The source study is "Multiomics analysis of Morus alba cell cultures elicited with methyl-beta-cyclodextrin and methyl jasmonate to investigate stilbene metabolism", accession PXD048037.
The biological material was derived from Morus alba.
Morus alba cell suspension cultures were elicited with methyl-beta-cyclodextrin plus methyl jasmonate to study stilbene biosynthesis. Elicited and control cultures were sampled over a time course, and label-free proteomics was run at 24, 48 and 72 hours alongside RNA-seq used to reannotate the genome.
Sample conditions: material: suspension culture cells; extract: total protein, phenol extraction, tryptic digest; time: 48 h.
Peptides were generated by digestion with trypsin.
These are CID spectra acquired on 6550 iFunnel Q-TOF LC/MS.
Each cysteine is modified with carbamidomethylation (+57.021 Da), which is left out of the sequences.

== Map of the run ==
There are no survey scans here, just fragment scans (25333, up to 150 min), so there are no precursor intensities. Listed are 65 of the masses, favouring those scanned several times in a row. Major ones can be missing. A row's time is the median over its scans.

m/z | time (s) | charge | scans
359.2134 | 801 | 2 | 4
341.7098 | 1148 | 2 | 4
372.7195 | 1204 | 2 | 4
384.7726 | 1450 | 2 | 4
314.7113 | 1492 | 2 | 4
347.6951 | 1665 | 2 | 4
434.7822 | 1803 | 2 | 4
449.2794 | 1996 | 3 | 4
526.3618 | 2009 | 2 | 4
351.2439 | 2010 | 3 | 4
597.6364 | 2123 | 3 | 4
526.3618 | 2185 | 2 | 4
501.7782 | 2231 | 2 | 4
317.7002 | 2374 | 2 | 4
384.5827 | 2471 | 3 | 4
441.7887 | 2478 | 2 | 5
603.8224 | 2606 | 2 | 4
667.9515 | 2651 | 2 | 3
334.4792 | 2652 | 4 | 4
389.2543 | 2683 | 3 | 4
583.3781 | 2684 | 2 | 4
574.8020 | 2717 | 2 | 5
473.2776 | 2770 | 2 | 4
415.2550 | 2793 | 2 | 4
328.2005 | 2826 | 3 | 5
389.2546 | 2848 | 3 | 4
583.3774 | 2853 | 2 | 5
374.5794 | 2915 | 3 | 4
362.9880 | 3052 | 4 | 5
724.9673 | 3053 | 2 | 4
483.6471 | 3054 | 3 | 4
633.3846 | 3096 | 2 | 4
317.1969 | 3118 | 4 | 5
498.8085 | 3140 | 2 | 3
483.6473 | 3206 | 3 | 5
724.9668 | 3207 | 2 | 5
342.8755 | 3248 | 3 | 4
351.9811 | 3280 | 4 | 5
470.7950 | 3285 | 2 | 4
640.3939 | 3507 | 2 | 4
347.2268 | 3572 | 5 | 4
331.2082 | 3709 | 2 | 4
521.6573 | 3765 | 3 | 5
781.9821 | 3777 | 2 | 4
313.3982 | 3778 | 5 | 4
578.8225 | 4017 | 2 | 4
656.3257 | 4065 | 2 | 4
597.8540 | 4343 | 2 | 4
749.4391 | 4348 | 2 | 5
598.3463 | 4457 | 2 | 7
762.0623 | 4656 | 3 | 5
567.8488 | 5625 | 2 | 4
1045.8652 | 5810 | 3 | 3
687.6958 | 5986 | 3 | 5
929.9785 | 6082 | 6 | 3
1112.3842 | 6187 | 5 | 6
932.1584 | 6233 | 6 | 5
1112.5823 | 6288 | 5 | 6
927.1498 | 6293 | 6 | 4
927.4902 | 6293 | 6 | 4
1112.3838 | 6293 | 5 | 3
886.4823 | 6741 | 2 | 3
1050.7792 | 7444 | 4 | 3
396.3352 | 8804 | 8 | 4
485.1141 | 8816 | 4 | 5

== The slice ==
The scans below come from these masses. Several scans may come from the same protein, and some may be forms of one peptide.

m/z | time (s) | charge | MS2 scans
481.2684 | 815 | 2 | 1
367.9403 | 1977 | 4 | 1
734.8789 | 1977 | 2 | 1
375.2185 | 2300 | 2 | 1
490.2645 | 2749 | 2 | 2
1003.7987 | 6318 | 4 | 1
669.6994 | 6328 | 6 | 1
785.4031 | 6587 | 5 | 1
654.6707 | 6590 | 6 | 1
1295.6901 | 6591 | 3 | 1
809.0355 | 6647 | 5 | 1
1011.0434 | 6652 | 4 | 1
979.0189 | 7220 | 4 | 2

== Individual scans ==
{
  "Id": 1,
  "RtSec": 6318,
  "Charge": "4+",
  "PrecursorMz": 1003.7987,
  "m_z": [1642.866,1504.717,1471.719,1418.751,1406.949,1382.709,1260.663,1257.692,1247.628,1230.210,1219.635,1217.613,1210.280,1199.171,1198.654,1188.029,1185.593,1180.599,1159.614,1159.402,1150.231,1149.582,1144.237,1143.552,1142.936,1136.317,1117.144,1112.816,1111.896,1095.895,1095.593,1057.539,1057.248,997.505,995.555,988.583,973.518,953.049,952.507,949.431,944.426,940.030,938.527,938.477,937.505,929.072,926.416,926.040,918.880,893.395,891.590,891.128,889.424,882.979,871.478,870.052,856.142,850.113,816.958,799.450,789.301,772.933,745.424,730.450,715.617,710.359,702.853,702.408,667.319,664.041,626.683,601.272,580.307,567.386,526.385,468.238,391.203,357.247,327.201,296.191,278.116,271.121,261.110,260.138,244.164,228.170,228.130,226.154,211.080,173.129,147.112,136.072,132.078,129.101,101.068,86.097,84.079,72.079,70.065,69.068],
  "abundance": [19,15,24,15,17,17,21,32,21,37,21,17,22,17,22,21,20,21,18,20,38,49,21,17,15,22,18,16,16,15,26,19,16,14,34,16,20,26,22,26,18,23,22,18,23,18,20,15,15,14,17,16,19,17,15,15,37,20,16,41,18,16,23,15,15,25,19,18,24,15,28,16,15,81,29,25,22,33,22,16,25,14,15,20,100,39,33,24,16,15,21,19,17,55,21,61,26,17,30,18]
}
Ions assigned: 70.065: imm(P) | 72.079: imm(V) | 84.079: imm(K-NH3) | 86.097: imm(L/I) | 129.101: y1-H2O | 136.072: imm(Y) | 147.112: y1 | 226.154: y2-H2O | 228.170: b2 | 244.164: y2 | 357.247: y3 | 567.386: y5 | 580.307: y9++ | 664.041: b18+++ | 730.450: y6 | 816.958: b15-NH3++ | 973.518: y8 | 1159.614: y9 | 1260.663: y10 | 1418.751: b25-NH3++ | 1504.717: y12
Sequence: KVPVLVHHNKPLAESQVILEYIDETWENYPILPK
Probability: 90%
Source protein: a variant or close relative of glutathione transferase (L484_023664, W9RGX0, Morus notabilis)

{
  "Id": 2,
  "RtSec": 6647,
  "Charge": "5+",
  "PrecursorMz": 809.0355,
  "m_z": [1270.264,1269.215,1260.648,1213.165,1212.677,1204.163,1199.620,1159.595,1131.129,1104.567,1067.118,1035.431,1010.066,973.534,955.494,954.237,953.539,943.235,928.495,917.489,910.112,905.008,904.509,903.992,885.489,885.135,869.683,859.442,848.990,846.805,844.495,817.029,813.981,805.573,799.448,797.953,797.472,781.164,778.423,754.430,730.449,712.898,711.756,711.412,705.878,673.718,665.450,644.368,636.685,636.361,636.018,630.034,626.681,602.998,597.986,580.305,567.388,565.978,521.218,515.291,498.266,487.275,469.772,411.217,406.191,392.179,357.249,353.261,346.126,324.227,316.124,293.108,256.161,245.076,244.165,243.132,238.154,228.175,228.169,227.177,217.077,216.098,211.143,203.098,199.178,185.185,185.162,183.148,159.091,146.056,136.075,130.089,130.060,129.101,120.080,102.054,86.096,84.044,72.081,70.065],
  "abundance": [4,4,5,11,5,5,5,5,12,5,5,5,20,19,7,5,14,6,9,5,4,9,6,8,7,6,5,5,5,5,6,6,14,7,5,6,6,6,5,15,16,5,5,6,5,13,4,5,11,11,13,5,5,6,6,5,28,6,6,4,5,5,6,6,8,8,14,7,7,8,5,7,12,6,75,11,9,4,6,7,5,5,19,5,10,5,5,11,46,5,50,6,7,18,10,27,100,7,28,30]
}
Ions assigned: 70.065: imm(P) | 72.081: imm(V) | 84.044: imm(E-H2O) | 86.096: imm(L/I) | 102.054: imm(E) | 129.101: y1-H2O | 136.075: imm(Y) | 159.091: imm(W) | 199.178: int(IL-CO) | 211.143: b2-NH3 | 227.177: int(IL) | 228.169: b2 | 243.132: int(LE) | 244.165: y2 | 245.076: int(ES[Formyl]) | 324.227: int(PIL) | 346.126: int(DET) | 357.249: y3 | 392.179: int(YID) | 487.275: y8++ | 567.388: y5 | 580.305: y9++ | 602.998: b16+++ | 636.018: b17+++ | 673.718: b18+++ | 711.412: b19+++ | 730.449: y6 | 754.430: b20+++ | 844.495: y7 | 903.992: b16++ | 953.539: b17++ | 973.534: y8 | 1010.066: b18++ | 1104.567: b28+++ | 1131.129: b20++ | 1159.595: y9 | 1204.163: b21-NH3++ | 1212.677: b21++ | 1260.648: y10 | 1269.215: b22++
Sequence: KVPVLVHHDKPLAES[Formyl]QVILEYIDETWENYPILPK
Probability: 35%
Source protein: glutathione transferase (L484_023664, W9RGX0, Morus notabilis), if the peptide is right

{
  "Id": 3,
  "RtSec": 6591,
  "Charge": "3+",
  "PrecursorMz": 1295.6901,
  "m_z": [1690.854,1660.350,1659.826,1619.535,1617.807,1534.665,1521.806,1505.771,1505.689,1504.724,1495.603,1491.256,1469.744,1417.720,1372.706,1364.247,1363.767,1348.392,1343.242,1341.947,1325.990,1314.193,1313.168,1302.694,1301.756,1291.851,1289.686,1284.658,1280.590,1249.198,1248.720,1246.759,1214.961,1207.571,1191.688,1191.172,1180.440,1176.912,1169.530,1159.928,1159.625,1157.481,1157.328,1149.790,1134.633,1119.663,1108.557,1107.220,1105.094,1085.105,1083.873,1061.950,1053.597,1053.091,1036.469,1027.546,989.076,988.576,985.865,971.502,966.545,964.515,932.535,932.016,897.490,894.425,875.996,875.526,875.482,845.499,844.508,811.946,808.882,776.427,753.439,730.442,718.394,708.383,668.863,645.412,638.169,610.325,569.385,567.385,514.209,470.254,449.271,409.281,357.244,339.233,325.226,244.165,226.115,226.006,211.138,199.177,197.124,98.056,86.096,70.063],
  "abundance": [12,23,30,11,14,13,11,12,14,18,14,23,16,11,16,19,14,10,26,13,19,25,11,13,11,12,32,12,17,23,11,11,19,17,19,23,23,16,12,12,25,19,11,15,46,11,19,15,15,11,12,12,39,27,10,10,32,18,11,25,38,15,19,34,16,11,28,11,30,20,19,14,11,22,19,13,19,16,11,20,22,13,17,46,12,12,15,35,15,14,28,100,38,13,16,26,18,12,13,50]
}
Ions assigned: 70.063: imm(P) | 86.096: imm(L/I) | 244.165: y2 | 357.244: y3 | 409.281: b4 | 567.385: y5 | 645.412: b6 | 718.394: b13++ | 730.442: y6 | 844.508: y7 | 875.482: b16++ | 897.490: b8 | 932.016: b17++ | 988.576: b18++ | 989.076: b18++ M+1 | 1053.091: b19++ | 1053.597: b19++ M+1 | 1134.633: b20++ | 1159.625: y9 | 1191.172: b21++ | 1289.686: prec-H2O+++ | 1504.724: y12 | 1617.807: y13 | 1659.826: b28++
Sequence: VPVLVHHDKPLAESQVILEYIDETWENYPILPK
Probability: 99%
Source protein: glutathione transferase (L484_023664, W9RGX0, Morus notabilis)

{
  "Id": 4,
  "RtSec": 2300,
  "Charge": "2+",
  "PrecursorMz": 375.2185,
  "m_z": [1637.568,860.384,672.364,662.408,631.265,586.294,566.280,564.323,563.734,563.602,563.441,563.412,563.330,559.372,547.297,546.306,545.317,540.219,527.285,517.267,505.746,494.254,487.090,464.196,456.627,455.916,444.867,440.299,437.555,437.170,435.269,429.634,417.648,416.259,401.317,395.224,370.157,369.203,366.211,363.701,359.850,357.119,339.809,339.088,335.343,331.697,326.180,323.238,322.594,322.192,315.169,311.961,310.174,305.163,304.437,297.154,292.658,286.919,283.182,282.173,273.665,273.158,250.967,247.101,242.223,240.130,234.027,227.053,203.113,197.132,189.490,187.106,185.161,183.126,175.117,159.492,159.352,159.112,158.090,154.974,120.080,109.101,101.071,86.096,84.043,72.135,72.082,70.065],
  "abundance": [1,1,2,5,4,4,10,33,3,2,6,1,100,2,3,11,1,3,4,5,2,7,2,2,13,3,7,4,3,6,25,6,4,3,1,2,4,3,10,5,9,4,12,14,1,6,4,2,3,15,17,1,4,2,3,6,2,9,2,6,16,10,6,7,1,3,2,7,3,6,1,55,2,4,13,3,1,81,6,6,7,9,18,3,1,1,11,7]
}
Ions assigned: 72.082: imm(V) | 86.096: imm(L/I) | 120.080: imm(F) | 158.090: y1-NH3 | 159.112: a2 | 175.117: y1 | 187.106: b2 | 240.130: b3-H2O | 282.173: y5++ | 297.154: b4-H2O | 305.163: y2-NH3 | 315.169: b4 | 322.192: y2 | 366.211: prec-H2O++ | 435.269: y3 | 546.306: y5-NH3 | 563.330: y5
Sequence: VSAGIFR
Probability: 70%
Source protein: Chromodomain-helicase-DNA-binding protein 4 (L484_011766, W9S3R5, Morus notabilis), if the peptide is right

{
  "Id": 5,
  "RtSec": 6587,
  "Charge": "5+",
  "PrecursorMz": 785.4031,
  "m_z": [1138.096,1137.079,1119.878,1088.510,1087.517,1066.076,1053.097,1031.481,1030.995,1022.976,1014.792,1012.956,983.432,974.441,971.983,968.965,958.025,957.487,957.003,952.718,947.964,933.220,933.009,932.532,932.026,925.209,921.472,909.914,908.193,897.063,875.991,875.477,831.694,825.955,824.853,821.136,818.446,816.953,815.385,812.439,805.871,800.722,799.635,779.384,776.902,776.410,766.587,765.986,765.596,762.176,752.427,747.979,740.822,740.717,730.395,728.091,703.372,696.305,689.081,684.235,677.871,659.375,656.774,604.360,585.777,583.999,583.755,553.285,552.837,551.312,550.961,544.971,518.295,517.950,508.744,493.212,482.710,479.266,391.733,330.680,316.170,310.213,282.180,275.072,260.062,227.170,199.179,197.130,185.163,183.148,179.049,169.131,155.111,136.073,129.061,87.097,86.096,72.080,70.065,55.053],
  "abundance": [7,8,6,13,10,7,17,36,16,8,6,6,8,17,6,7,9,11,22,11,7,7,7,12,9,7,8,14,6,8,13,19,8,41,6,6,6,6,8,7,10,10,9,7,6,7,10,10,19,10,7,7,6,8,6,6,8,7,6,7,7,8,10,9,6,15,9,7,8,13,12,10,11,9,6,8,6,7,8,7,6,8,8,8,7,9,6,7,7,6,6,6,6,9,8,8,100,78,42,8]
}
Ions assigned: none made
Sequence: none found

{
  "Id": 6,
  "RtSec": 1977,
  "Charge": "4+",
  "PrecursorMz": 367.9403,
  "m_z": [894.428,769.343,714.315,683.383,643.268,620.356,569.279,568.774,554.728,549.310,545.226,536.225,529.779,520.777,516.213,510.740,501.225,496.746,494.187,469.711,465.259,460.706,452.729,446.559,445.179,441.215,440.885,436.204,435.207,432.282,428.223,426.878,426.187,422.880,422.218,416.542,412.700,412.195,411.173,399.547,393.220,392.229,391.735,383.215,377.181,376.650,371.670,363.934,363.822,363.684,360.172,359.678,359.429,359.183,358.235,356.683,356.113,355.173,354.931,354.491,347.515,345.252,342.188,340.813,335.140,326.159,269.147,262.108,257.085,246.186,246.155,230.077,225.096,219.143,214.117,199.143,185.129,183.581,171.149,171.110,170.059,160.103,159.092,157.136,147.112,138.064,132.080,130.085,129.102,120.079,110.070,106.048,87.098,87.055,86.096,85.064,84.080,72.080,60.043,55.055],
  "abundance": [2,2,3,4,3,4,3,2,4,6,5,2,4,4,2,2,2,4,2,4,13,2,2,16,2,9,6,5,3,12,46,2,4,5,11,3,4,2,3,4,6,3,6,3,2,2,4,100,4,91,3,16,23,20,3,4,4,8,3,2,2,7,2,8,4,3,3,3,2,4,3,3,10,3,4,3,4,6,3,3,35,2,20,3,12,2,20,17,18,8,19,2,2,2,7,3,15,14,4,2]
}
Ions assigned: 60.043: imm(S) | 72.080: imm(V) | 84.080: imm(K-NH3) | 87.055: imm(N) | 110.070: imm(H) | 120.079: imm(F) | 129.102: y1-H2O | 130.085: y1-NH3 | 147.112: y1 | 159.092: imm(W) | 246.186: y2 | 335.140: b5-H2O++ | 345.252: y3 | 363.684: prec-NH3++++ | 363.934: prec-NH3++++ M+1 | 383.215: y7-NH3++ | 391.735: y7++ | 411.173: b3 | 428.223: y11+++ | 432.282: y4 | 465.259: y8++ | 520.777: y9-H2O++ | 529.779: y9++ | 683.383: y6
Sequence: WSHEFVNHSVVK
Probability: 99%
Source protein: glutathione transferase (L484_023664, W9RGX0, Morus notabilis)

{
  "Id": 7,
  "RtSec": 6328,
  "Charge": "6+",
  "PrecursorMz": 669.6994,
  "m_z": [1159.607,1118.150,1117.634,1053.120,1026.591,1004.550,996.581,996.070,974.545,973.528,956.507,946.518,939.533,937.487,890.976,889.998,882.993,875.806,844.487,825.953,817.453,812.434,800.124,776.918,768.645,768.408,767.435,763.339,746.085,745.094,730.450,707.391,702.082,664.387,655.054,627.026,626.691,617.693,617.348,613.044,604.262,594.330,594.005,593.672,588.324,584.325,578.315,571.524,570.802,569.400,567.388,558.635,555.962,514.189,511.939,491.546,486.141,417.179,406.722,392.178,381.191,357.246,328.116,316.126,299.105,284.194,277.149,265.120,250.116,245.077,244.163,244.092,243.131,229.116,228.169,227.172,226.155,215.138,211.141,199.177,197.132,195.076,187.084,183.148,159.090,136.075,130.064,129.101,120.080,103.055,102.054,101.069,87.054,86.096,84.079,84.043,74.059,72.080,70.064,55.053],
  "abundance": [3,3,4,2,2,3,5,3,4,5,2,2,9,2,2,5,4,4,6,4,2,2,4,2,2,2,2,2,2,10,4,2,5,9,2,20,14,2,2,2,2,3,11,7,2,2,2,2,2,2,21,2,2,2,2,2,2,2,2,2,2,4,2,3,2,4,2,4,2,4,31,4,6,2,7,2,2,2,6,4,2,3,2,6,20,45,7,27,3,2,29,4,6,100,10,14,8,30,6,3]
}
Compared with scan 3, this peptide measures about 128.10 Da heavier. Recurring here: scan 3's y2, y3, y5, y6 and y9. Shifted by that mass, divided by the ion's charge: scan 3's b16++ to 939.533 (b17++ here), b17++ to 996.070 (b18++ here).
Ions assigned: 70.064: imm(P) | 72.080: imm(V) | 74.059: y1++ | 84.043: imm(E-H2O) | 84.079: imm(K-NH3) | 86.096: imm(L/I) | 87.054: imm(N) | 101.069: imm(Q) | 102.054: imm(E) | 129.101: y1-H2O | 136.075: imm(Y) | 159.090: imm(W) | 211.141: b2-NH3 | 215.138: int(LE-CO) | 226.155: y2-H2O | 228.169: b2 | 229.116: int(ID) | 243.131: int(LE) | 244.092: int(EN) | 244.163: y2 | 245.077: int(DE) | 284.194: y5++ | 316.126: int(WE) | 357.246: y3 | 392.178: int(YID) | 417.179: int(ETW) | 567.388: y5 | 593.672: b16+++ | 594.005: b16+++ M+1 | 617.348: b11-NH3++ | 626.691: b17+++ | 627.026: b17+++ M+1 | 664.387: b18+++ | 702.082: b19+++ | 730.450: y6 | 745.094: b20+++ | 817.453: b15-NH3++ | 844.487: y7 | 889.998: b16++ | 939.533: b17++ | 956.507: y8-NH3 | 973.528: y8 | 996.070: b18++ | 1159.607: y9
Sequence: KVPVLVHHDKPLAESQVILEYIDETWENYPILPK
Probability: 90%
Source protein: glutathione transferase (L484_023664, W9RGX0, Morus notabilis)

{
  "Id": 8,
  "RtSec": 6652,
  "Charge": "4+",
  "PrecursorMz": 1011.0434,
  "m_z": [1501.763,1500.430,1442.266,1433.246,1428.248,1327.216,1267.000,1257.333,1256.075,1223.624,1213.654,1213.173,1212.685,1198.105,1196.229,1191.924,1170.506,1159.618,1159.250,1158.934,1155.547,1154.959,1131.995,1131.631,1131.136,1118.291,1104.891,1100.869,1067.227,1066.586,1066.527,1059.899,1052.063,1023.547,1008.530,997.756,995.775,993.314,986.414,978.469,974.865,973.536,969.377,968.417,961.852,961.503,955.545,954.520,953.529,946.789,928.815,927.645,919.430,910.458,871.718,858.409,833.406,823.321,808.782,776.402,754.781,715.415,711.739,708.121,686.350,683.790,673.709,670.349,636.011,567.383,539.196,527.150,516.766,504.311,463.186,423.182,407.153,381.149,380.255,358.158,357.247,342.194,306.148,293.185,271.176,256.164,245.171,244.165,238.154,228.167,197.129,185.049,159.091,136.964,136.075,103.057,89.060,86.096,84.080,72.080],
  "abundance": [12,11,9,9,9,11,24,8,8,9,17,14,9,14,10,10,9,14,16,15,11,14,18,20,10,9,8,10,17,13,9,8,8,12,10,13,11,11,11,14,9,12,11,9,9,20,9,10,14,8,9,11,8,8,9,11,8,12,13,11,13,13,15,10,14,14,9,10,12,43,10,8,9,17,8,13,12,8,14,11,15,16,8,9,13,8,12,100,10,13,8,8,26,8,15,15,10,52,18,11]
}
Ions assigned: 72.080: imm(V) | 84.080: imm(K-NH3) | 86.096: imm(L/I) | 136.075: imm(Y) | 159.091: imm(W) | 228.167: a2 | 238.154: b2-H2O | 244.165: y2 | 256.164: b2 | 357.247: y3 | 358.158: int(IDE) | 407.153: int(ENY) | 567.383: y5 | 636.011: b17+++ | 673.709: b18+++ | 686.350: y11-H2O++ | 808.782: b21+++ | 953.529: b17++ | 961.503: b25+++ | 973.536: y8 | 1023.547: b26+++ | 1131.136: b20++ | 1131.631: b20++ M+1 | 1158.934: b29+++ | 1159.618: y9 | 1212.685: b21++ | 1433.246: b25-NH3++
Sequence: [Formyl]-KVPVLVHHDKPLAESQVILEYIDETWENYPILPK
Probability: 20%
Other candidates: KVPVLVHHDKPLAES[Formyl]QVILEYIDETWENYPILPK, 5%
The fragments leave the site open.
Source protein: glutathione transferase (L484_023664, W9RGX0, Morus notabilis), if the peptide is right

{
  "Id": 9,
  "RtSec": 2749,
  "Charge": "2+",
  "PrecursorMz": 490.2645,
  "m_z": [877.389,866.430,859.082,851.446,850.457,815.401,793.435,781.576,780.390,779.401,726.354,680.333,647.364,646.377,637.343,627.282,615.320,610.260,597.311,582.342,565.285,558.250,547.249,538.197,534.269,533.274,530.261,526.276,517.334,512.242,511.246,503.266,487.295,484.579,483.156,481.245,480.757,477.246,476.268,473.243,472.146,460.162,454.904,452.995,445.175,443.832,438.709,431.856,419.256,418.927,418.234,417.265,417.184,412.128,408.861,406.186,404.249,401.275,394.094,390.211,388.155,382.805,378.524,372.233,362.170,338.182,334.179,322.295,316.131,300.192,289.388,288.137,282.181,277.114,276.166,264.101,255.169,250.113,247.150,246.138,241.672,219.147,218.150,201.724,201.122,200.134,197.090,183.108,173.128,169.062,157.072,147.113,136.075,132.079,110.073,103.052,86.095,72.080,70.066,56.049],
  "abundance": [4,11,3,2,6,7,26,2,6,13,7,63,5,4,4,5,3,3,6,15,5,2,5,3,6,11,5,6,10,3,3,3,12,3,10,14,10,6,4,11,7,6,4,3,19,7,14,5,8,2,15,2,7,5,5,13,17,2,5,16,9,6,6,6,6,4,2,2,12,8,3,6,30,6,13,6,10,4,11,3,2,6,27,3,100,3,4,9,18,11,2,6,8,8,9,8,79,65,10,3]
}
Ions assigned: 72.080: imm(V) | 86.095: imm(L/I) | 147.113: y1 | 169.062: b2-H2O | 201.122: y2-NH3 | 218.150: y2 | 300.192: y3-NH3 | 316.131: b3-H2O | 404.249: y4 | 445.175: b4-H2O | 481.245: prec-H2O++ | 517.334: y5 | 558.250: b5-H2O | 646.377: y6 | 793.435: y7 | 815.401: b8-H2O | 850.457: y8
Sequence: EGFEISVAK
Probability: 90%
Source protein: dihydrolipoyl dehydrogenase (L484_007729, W9QVW5, Morus notabilis)

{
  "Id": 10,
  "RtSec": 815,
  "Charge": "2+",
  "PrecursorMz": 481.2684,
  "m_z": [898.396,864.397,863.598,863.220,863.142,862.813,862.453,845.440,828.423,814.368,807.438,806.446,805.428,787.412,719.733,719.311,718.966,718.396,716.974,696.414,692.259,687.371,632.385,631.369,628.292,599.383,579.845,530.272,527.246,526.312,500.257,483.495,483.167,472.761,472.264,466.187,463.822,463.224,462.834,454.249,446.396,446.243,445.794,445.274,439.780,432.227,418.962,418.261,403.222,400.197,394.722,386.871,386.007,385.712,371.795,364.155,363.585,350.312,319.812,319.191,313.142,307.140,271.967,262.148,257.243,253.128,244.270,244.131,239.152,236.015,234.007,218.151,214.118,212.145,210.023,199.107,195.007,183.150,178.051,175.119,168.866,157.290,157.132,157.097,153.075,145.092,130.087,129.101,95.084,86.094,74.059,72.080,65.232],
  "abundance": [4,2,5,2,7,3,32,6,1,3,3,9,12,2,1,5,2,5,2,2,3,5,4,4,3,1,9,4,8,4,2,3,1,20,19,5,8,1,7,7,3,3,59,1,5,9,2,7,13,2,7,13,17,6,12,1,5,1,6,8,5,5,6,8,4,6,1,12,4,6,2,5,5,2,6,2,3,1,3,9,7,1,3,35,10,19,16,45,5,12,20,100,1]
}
Ions assigned: 72.080: imm(V) | 74.059: imm(T) | 129.101: a2 | 130.087: y1-NH3 | 157.097: b2 | 214.118: int(NV) | 218.151: y2 | 244.131: b3 | 313.142: b4-H2O | 319.191: y3 | 403.222: y8++ | 418.261: y4 | 472.264: prec-H2O++ | 472.761: prec-NH3++ | 527.246: b6-NH3 | 631.369: y6 | 718.396: y7 | 787.412: y8-H2O | 805.428: y8 | 845.440: y9-NH3 | 862.453: y9
Sequence: VGSSNVVTAK
Probability: 99%
Source protein: dihydrolipoyl dehydrogenase (L484_007729, W9QVW5, Morus notabilis)

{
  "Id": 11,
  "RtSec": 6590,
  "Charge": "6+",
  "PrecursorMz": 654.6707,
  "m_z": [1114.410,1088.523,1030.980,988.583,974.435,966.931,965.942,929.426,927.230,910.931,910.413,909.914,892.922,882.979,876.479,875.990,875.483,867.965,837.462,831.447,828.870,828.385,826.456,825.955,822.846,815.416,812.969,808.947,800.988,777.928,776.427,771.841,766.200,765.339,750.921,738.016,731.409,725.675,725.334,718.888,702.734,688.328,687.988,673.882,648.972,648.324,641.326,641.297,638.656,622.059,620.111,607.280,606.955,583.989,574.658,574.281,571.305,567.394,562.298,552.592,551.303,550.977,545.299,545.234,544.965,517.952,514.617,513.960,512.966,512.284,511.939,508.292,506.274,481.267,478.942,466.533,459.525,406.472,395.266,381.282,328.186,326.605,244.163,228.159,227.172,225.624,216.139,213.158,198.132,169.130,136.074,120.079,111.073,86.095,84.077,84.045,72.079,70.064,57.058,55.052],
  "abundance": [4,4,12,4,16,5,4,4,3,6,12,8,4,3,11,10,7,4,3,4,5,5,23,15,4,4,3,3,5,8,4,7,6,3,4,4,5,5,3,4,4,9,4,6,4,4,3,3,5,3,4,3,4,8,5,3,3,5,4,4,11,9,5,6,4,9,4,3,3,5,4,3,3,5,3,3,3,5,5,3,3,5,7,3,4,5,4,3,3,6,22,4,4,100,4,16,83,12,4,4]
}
Ions assigned: 70.064: imm(P) | 72.079: imm(V) | 84.045: imm(E-H2O) | 86.095: imm(L/I) | 136.074: imm(Y) | 213.158: int(VL) | 244.163: y2 | 508.292: b14+++ | 550.977: b15+++ | 567.394: y5 | 571.305: y9-H2O++ | 583.989: b16+++ | 771.841: y12++ | 825.955: b15++ | 826.456: b15++ M+1 | 828.385: y13++ | 875.483: b16++ | 875.990: b16++ M+1 | 909.914: y14++ | 910.413: y14++ M+1 | 965.942: y15-NH3++ | 974.435: y15++ | 988.583: b18++ | 1030.980: y16++
Sequence: VPVLVHHDKPLAESQVILEYIDETWENYPILPK and a calcium ion in place of two protons (+37.947 Da), position not fixed by the fragments
Probability: 25%
Source protein: glutathione transferase (L484_023664, W9RGX0, Morus notabilis), if the peptide is right

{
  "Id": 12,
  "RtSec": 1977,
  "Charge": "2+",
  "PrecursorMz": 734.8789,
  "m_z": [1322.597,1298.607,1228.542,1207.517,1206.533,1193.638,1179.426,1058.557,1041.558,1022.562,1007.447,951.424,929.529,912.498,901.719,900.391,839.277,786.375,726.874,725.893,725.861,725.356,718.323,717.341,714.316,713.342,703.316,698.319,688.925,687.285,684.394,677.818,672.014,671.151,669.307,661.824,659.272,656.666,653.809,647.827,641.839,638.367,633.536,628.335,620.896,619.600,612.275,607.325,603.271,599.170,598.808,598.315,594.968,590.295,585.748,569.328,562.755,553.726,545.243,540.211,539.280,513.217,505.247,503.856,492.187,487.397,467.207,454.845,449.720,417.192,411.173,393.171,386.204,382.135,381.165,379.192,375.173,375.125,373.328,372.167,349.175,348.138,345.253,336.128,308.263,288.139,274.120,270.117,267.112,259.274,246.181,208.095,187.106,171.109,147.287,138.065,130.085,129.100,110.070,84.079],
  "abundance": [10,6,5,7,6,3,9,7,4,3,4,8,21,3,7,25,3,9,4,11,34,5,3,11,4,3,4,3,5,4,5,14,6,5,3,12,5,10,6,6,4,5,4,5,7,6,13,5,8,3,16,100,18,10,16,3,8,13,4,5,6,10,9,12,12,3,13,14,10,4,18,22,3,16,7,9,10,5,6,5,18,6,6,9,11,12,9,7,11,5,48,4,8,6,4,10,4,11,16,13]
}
The same neutral mass as scan 6, in a different charge state and at about the same time. Recurring here: scan 6's b3, y2 and y3.
Ions assigned: 110.070: imm(H) | 130.085: y1-NH3 | 246.181: y2 | 274.120: b2 | 345.253: y3 | 393.171: b3-H2O | 411.173: b3 | 540.211: b4 | 562.755: b9++ | 598.315: y10++ | 603.271: b10-H2O++ | 612.275: b10++ | 641.839: y11++ | 661.824: b11++ | 687.285: b5 | 725.861: prec-H2O++ | 900.391: b7 | 912.498: y8-NH3 | 929.529: y8 | 1058.557: y9 | 1206.533: b10-NH3
Sequence: WSHEFVNHSVVK
Probability: 90%
Source protein: glutathione transferase (L484_023664, W9RGX0, Morus notabilis)

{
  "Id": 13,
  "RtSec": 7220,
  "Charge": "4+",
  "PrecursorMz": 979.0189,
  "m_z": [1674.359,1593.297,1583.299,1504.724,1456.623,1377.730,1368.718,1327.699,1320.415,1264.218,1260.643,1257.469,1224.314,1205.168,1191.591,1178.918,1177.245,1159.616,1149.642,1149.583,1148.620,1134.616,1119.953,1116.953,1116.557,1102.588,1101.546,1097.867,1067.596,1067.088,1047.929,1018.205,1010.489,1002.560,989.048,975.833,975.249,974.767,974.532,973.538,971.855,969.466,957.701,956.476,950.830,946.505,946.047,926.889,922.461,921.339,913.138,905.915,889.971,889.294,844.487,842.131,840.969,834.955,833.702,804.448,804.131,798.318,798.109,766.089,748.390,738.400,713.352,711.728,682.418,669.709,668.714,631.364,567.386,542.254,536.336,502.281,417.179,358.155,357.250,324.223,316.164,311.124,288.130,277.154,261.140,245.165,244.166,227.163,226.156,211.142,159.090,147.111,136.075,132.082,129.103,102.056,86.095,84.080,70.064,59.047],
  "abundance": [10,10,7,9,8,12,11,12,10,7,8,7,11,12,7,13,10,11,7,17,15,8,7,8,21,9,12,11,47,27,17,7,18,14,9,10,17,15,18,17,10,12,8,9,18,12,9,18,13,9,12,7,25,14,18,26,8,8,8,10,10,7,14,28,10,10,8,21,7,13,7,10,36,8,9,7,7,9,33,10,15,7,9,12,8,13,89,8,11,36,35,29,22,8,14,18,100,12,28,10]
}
Ions assigned: none made
Sequence: not identified

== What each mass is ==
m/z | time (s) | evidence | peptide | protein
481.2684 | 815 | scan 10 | VGSSNVVTAK | dihydrolipoyl dehydrogenase (W9QVW5)
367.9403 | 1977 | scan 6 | WSHEFVNHSVVK | glutathione transferase (W9RGX0)
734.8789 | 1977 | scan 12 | WSHEFVNHSVVK | glutathione transferase (W9RGX0)
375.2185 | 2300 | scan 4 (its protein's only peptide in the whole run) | VSAGIFR (uncertain) | Chromodomain-helicase-DNA-binding protein 4 (W9S3R5), if the peptide is right (rests on one peptide)
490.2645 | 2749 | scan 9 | EGFEISVAK | dihydrolipoyl dehydrogenase (W9QVW5)
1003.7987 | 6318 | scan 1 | KVPVLVHHNKPLAESQVILEYIDETWENYPILPK | a variant or close relative of glutathione transferase (W9RGX0)
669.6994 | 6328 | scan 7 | KVPVLVHHDKPLAESQVILEYIDETWENYPILPK | glutathione transferase (W9RGX0)
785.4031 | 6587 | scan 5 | unknown | -
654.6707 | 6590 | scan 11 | VPVLVHHDKPLAESQVILEYIDETWENYPILPK + a calcium ion in place of two protons (+37.947 Da) (site open) (only a guess) | glutathione transferase (W9RGX0), if the peptide is right
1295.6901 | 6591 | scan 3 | VPVLVHHDKPLAESQVILEYIDETWENYPILPK | glutathione transferase (W9RGX0)
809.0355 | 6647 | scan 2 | KVPVLVHHDKPLAES[Formyl]QVILEYIDETWENYPILPK (only a guess) | glutathione transferase (W9RGX0), if the peptide is right
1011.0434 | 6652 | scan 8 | [Formyl]-KVPVLVHHDKPLAESQVILEYIDETWENYPILPK (only a guess) | glutathione transferase (W9RGX0), if the peptide is right
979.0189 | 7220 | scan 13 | unknown | -

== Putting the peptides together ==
- Scans 1, 3, 6, 7 and 12: 4 peptides of glutathione transferase (L484_023664, W9RGX0, Morus notabilis) or of its close relatives. Scans 2, 8 and 11 may belong here too.
- Scans 9 and 10: 2 peptides of dihydrolipoyl dehydrogenase (L484_007729, W9QVW5, Morus notabilis). These scans cover residues 206-215 and 461-469 of its 566 residues.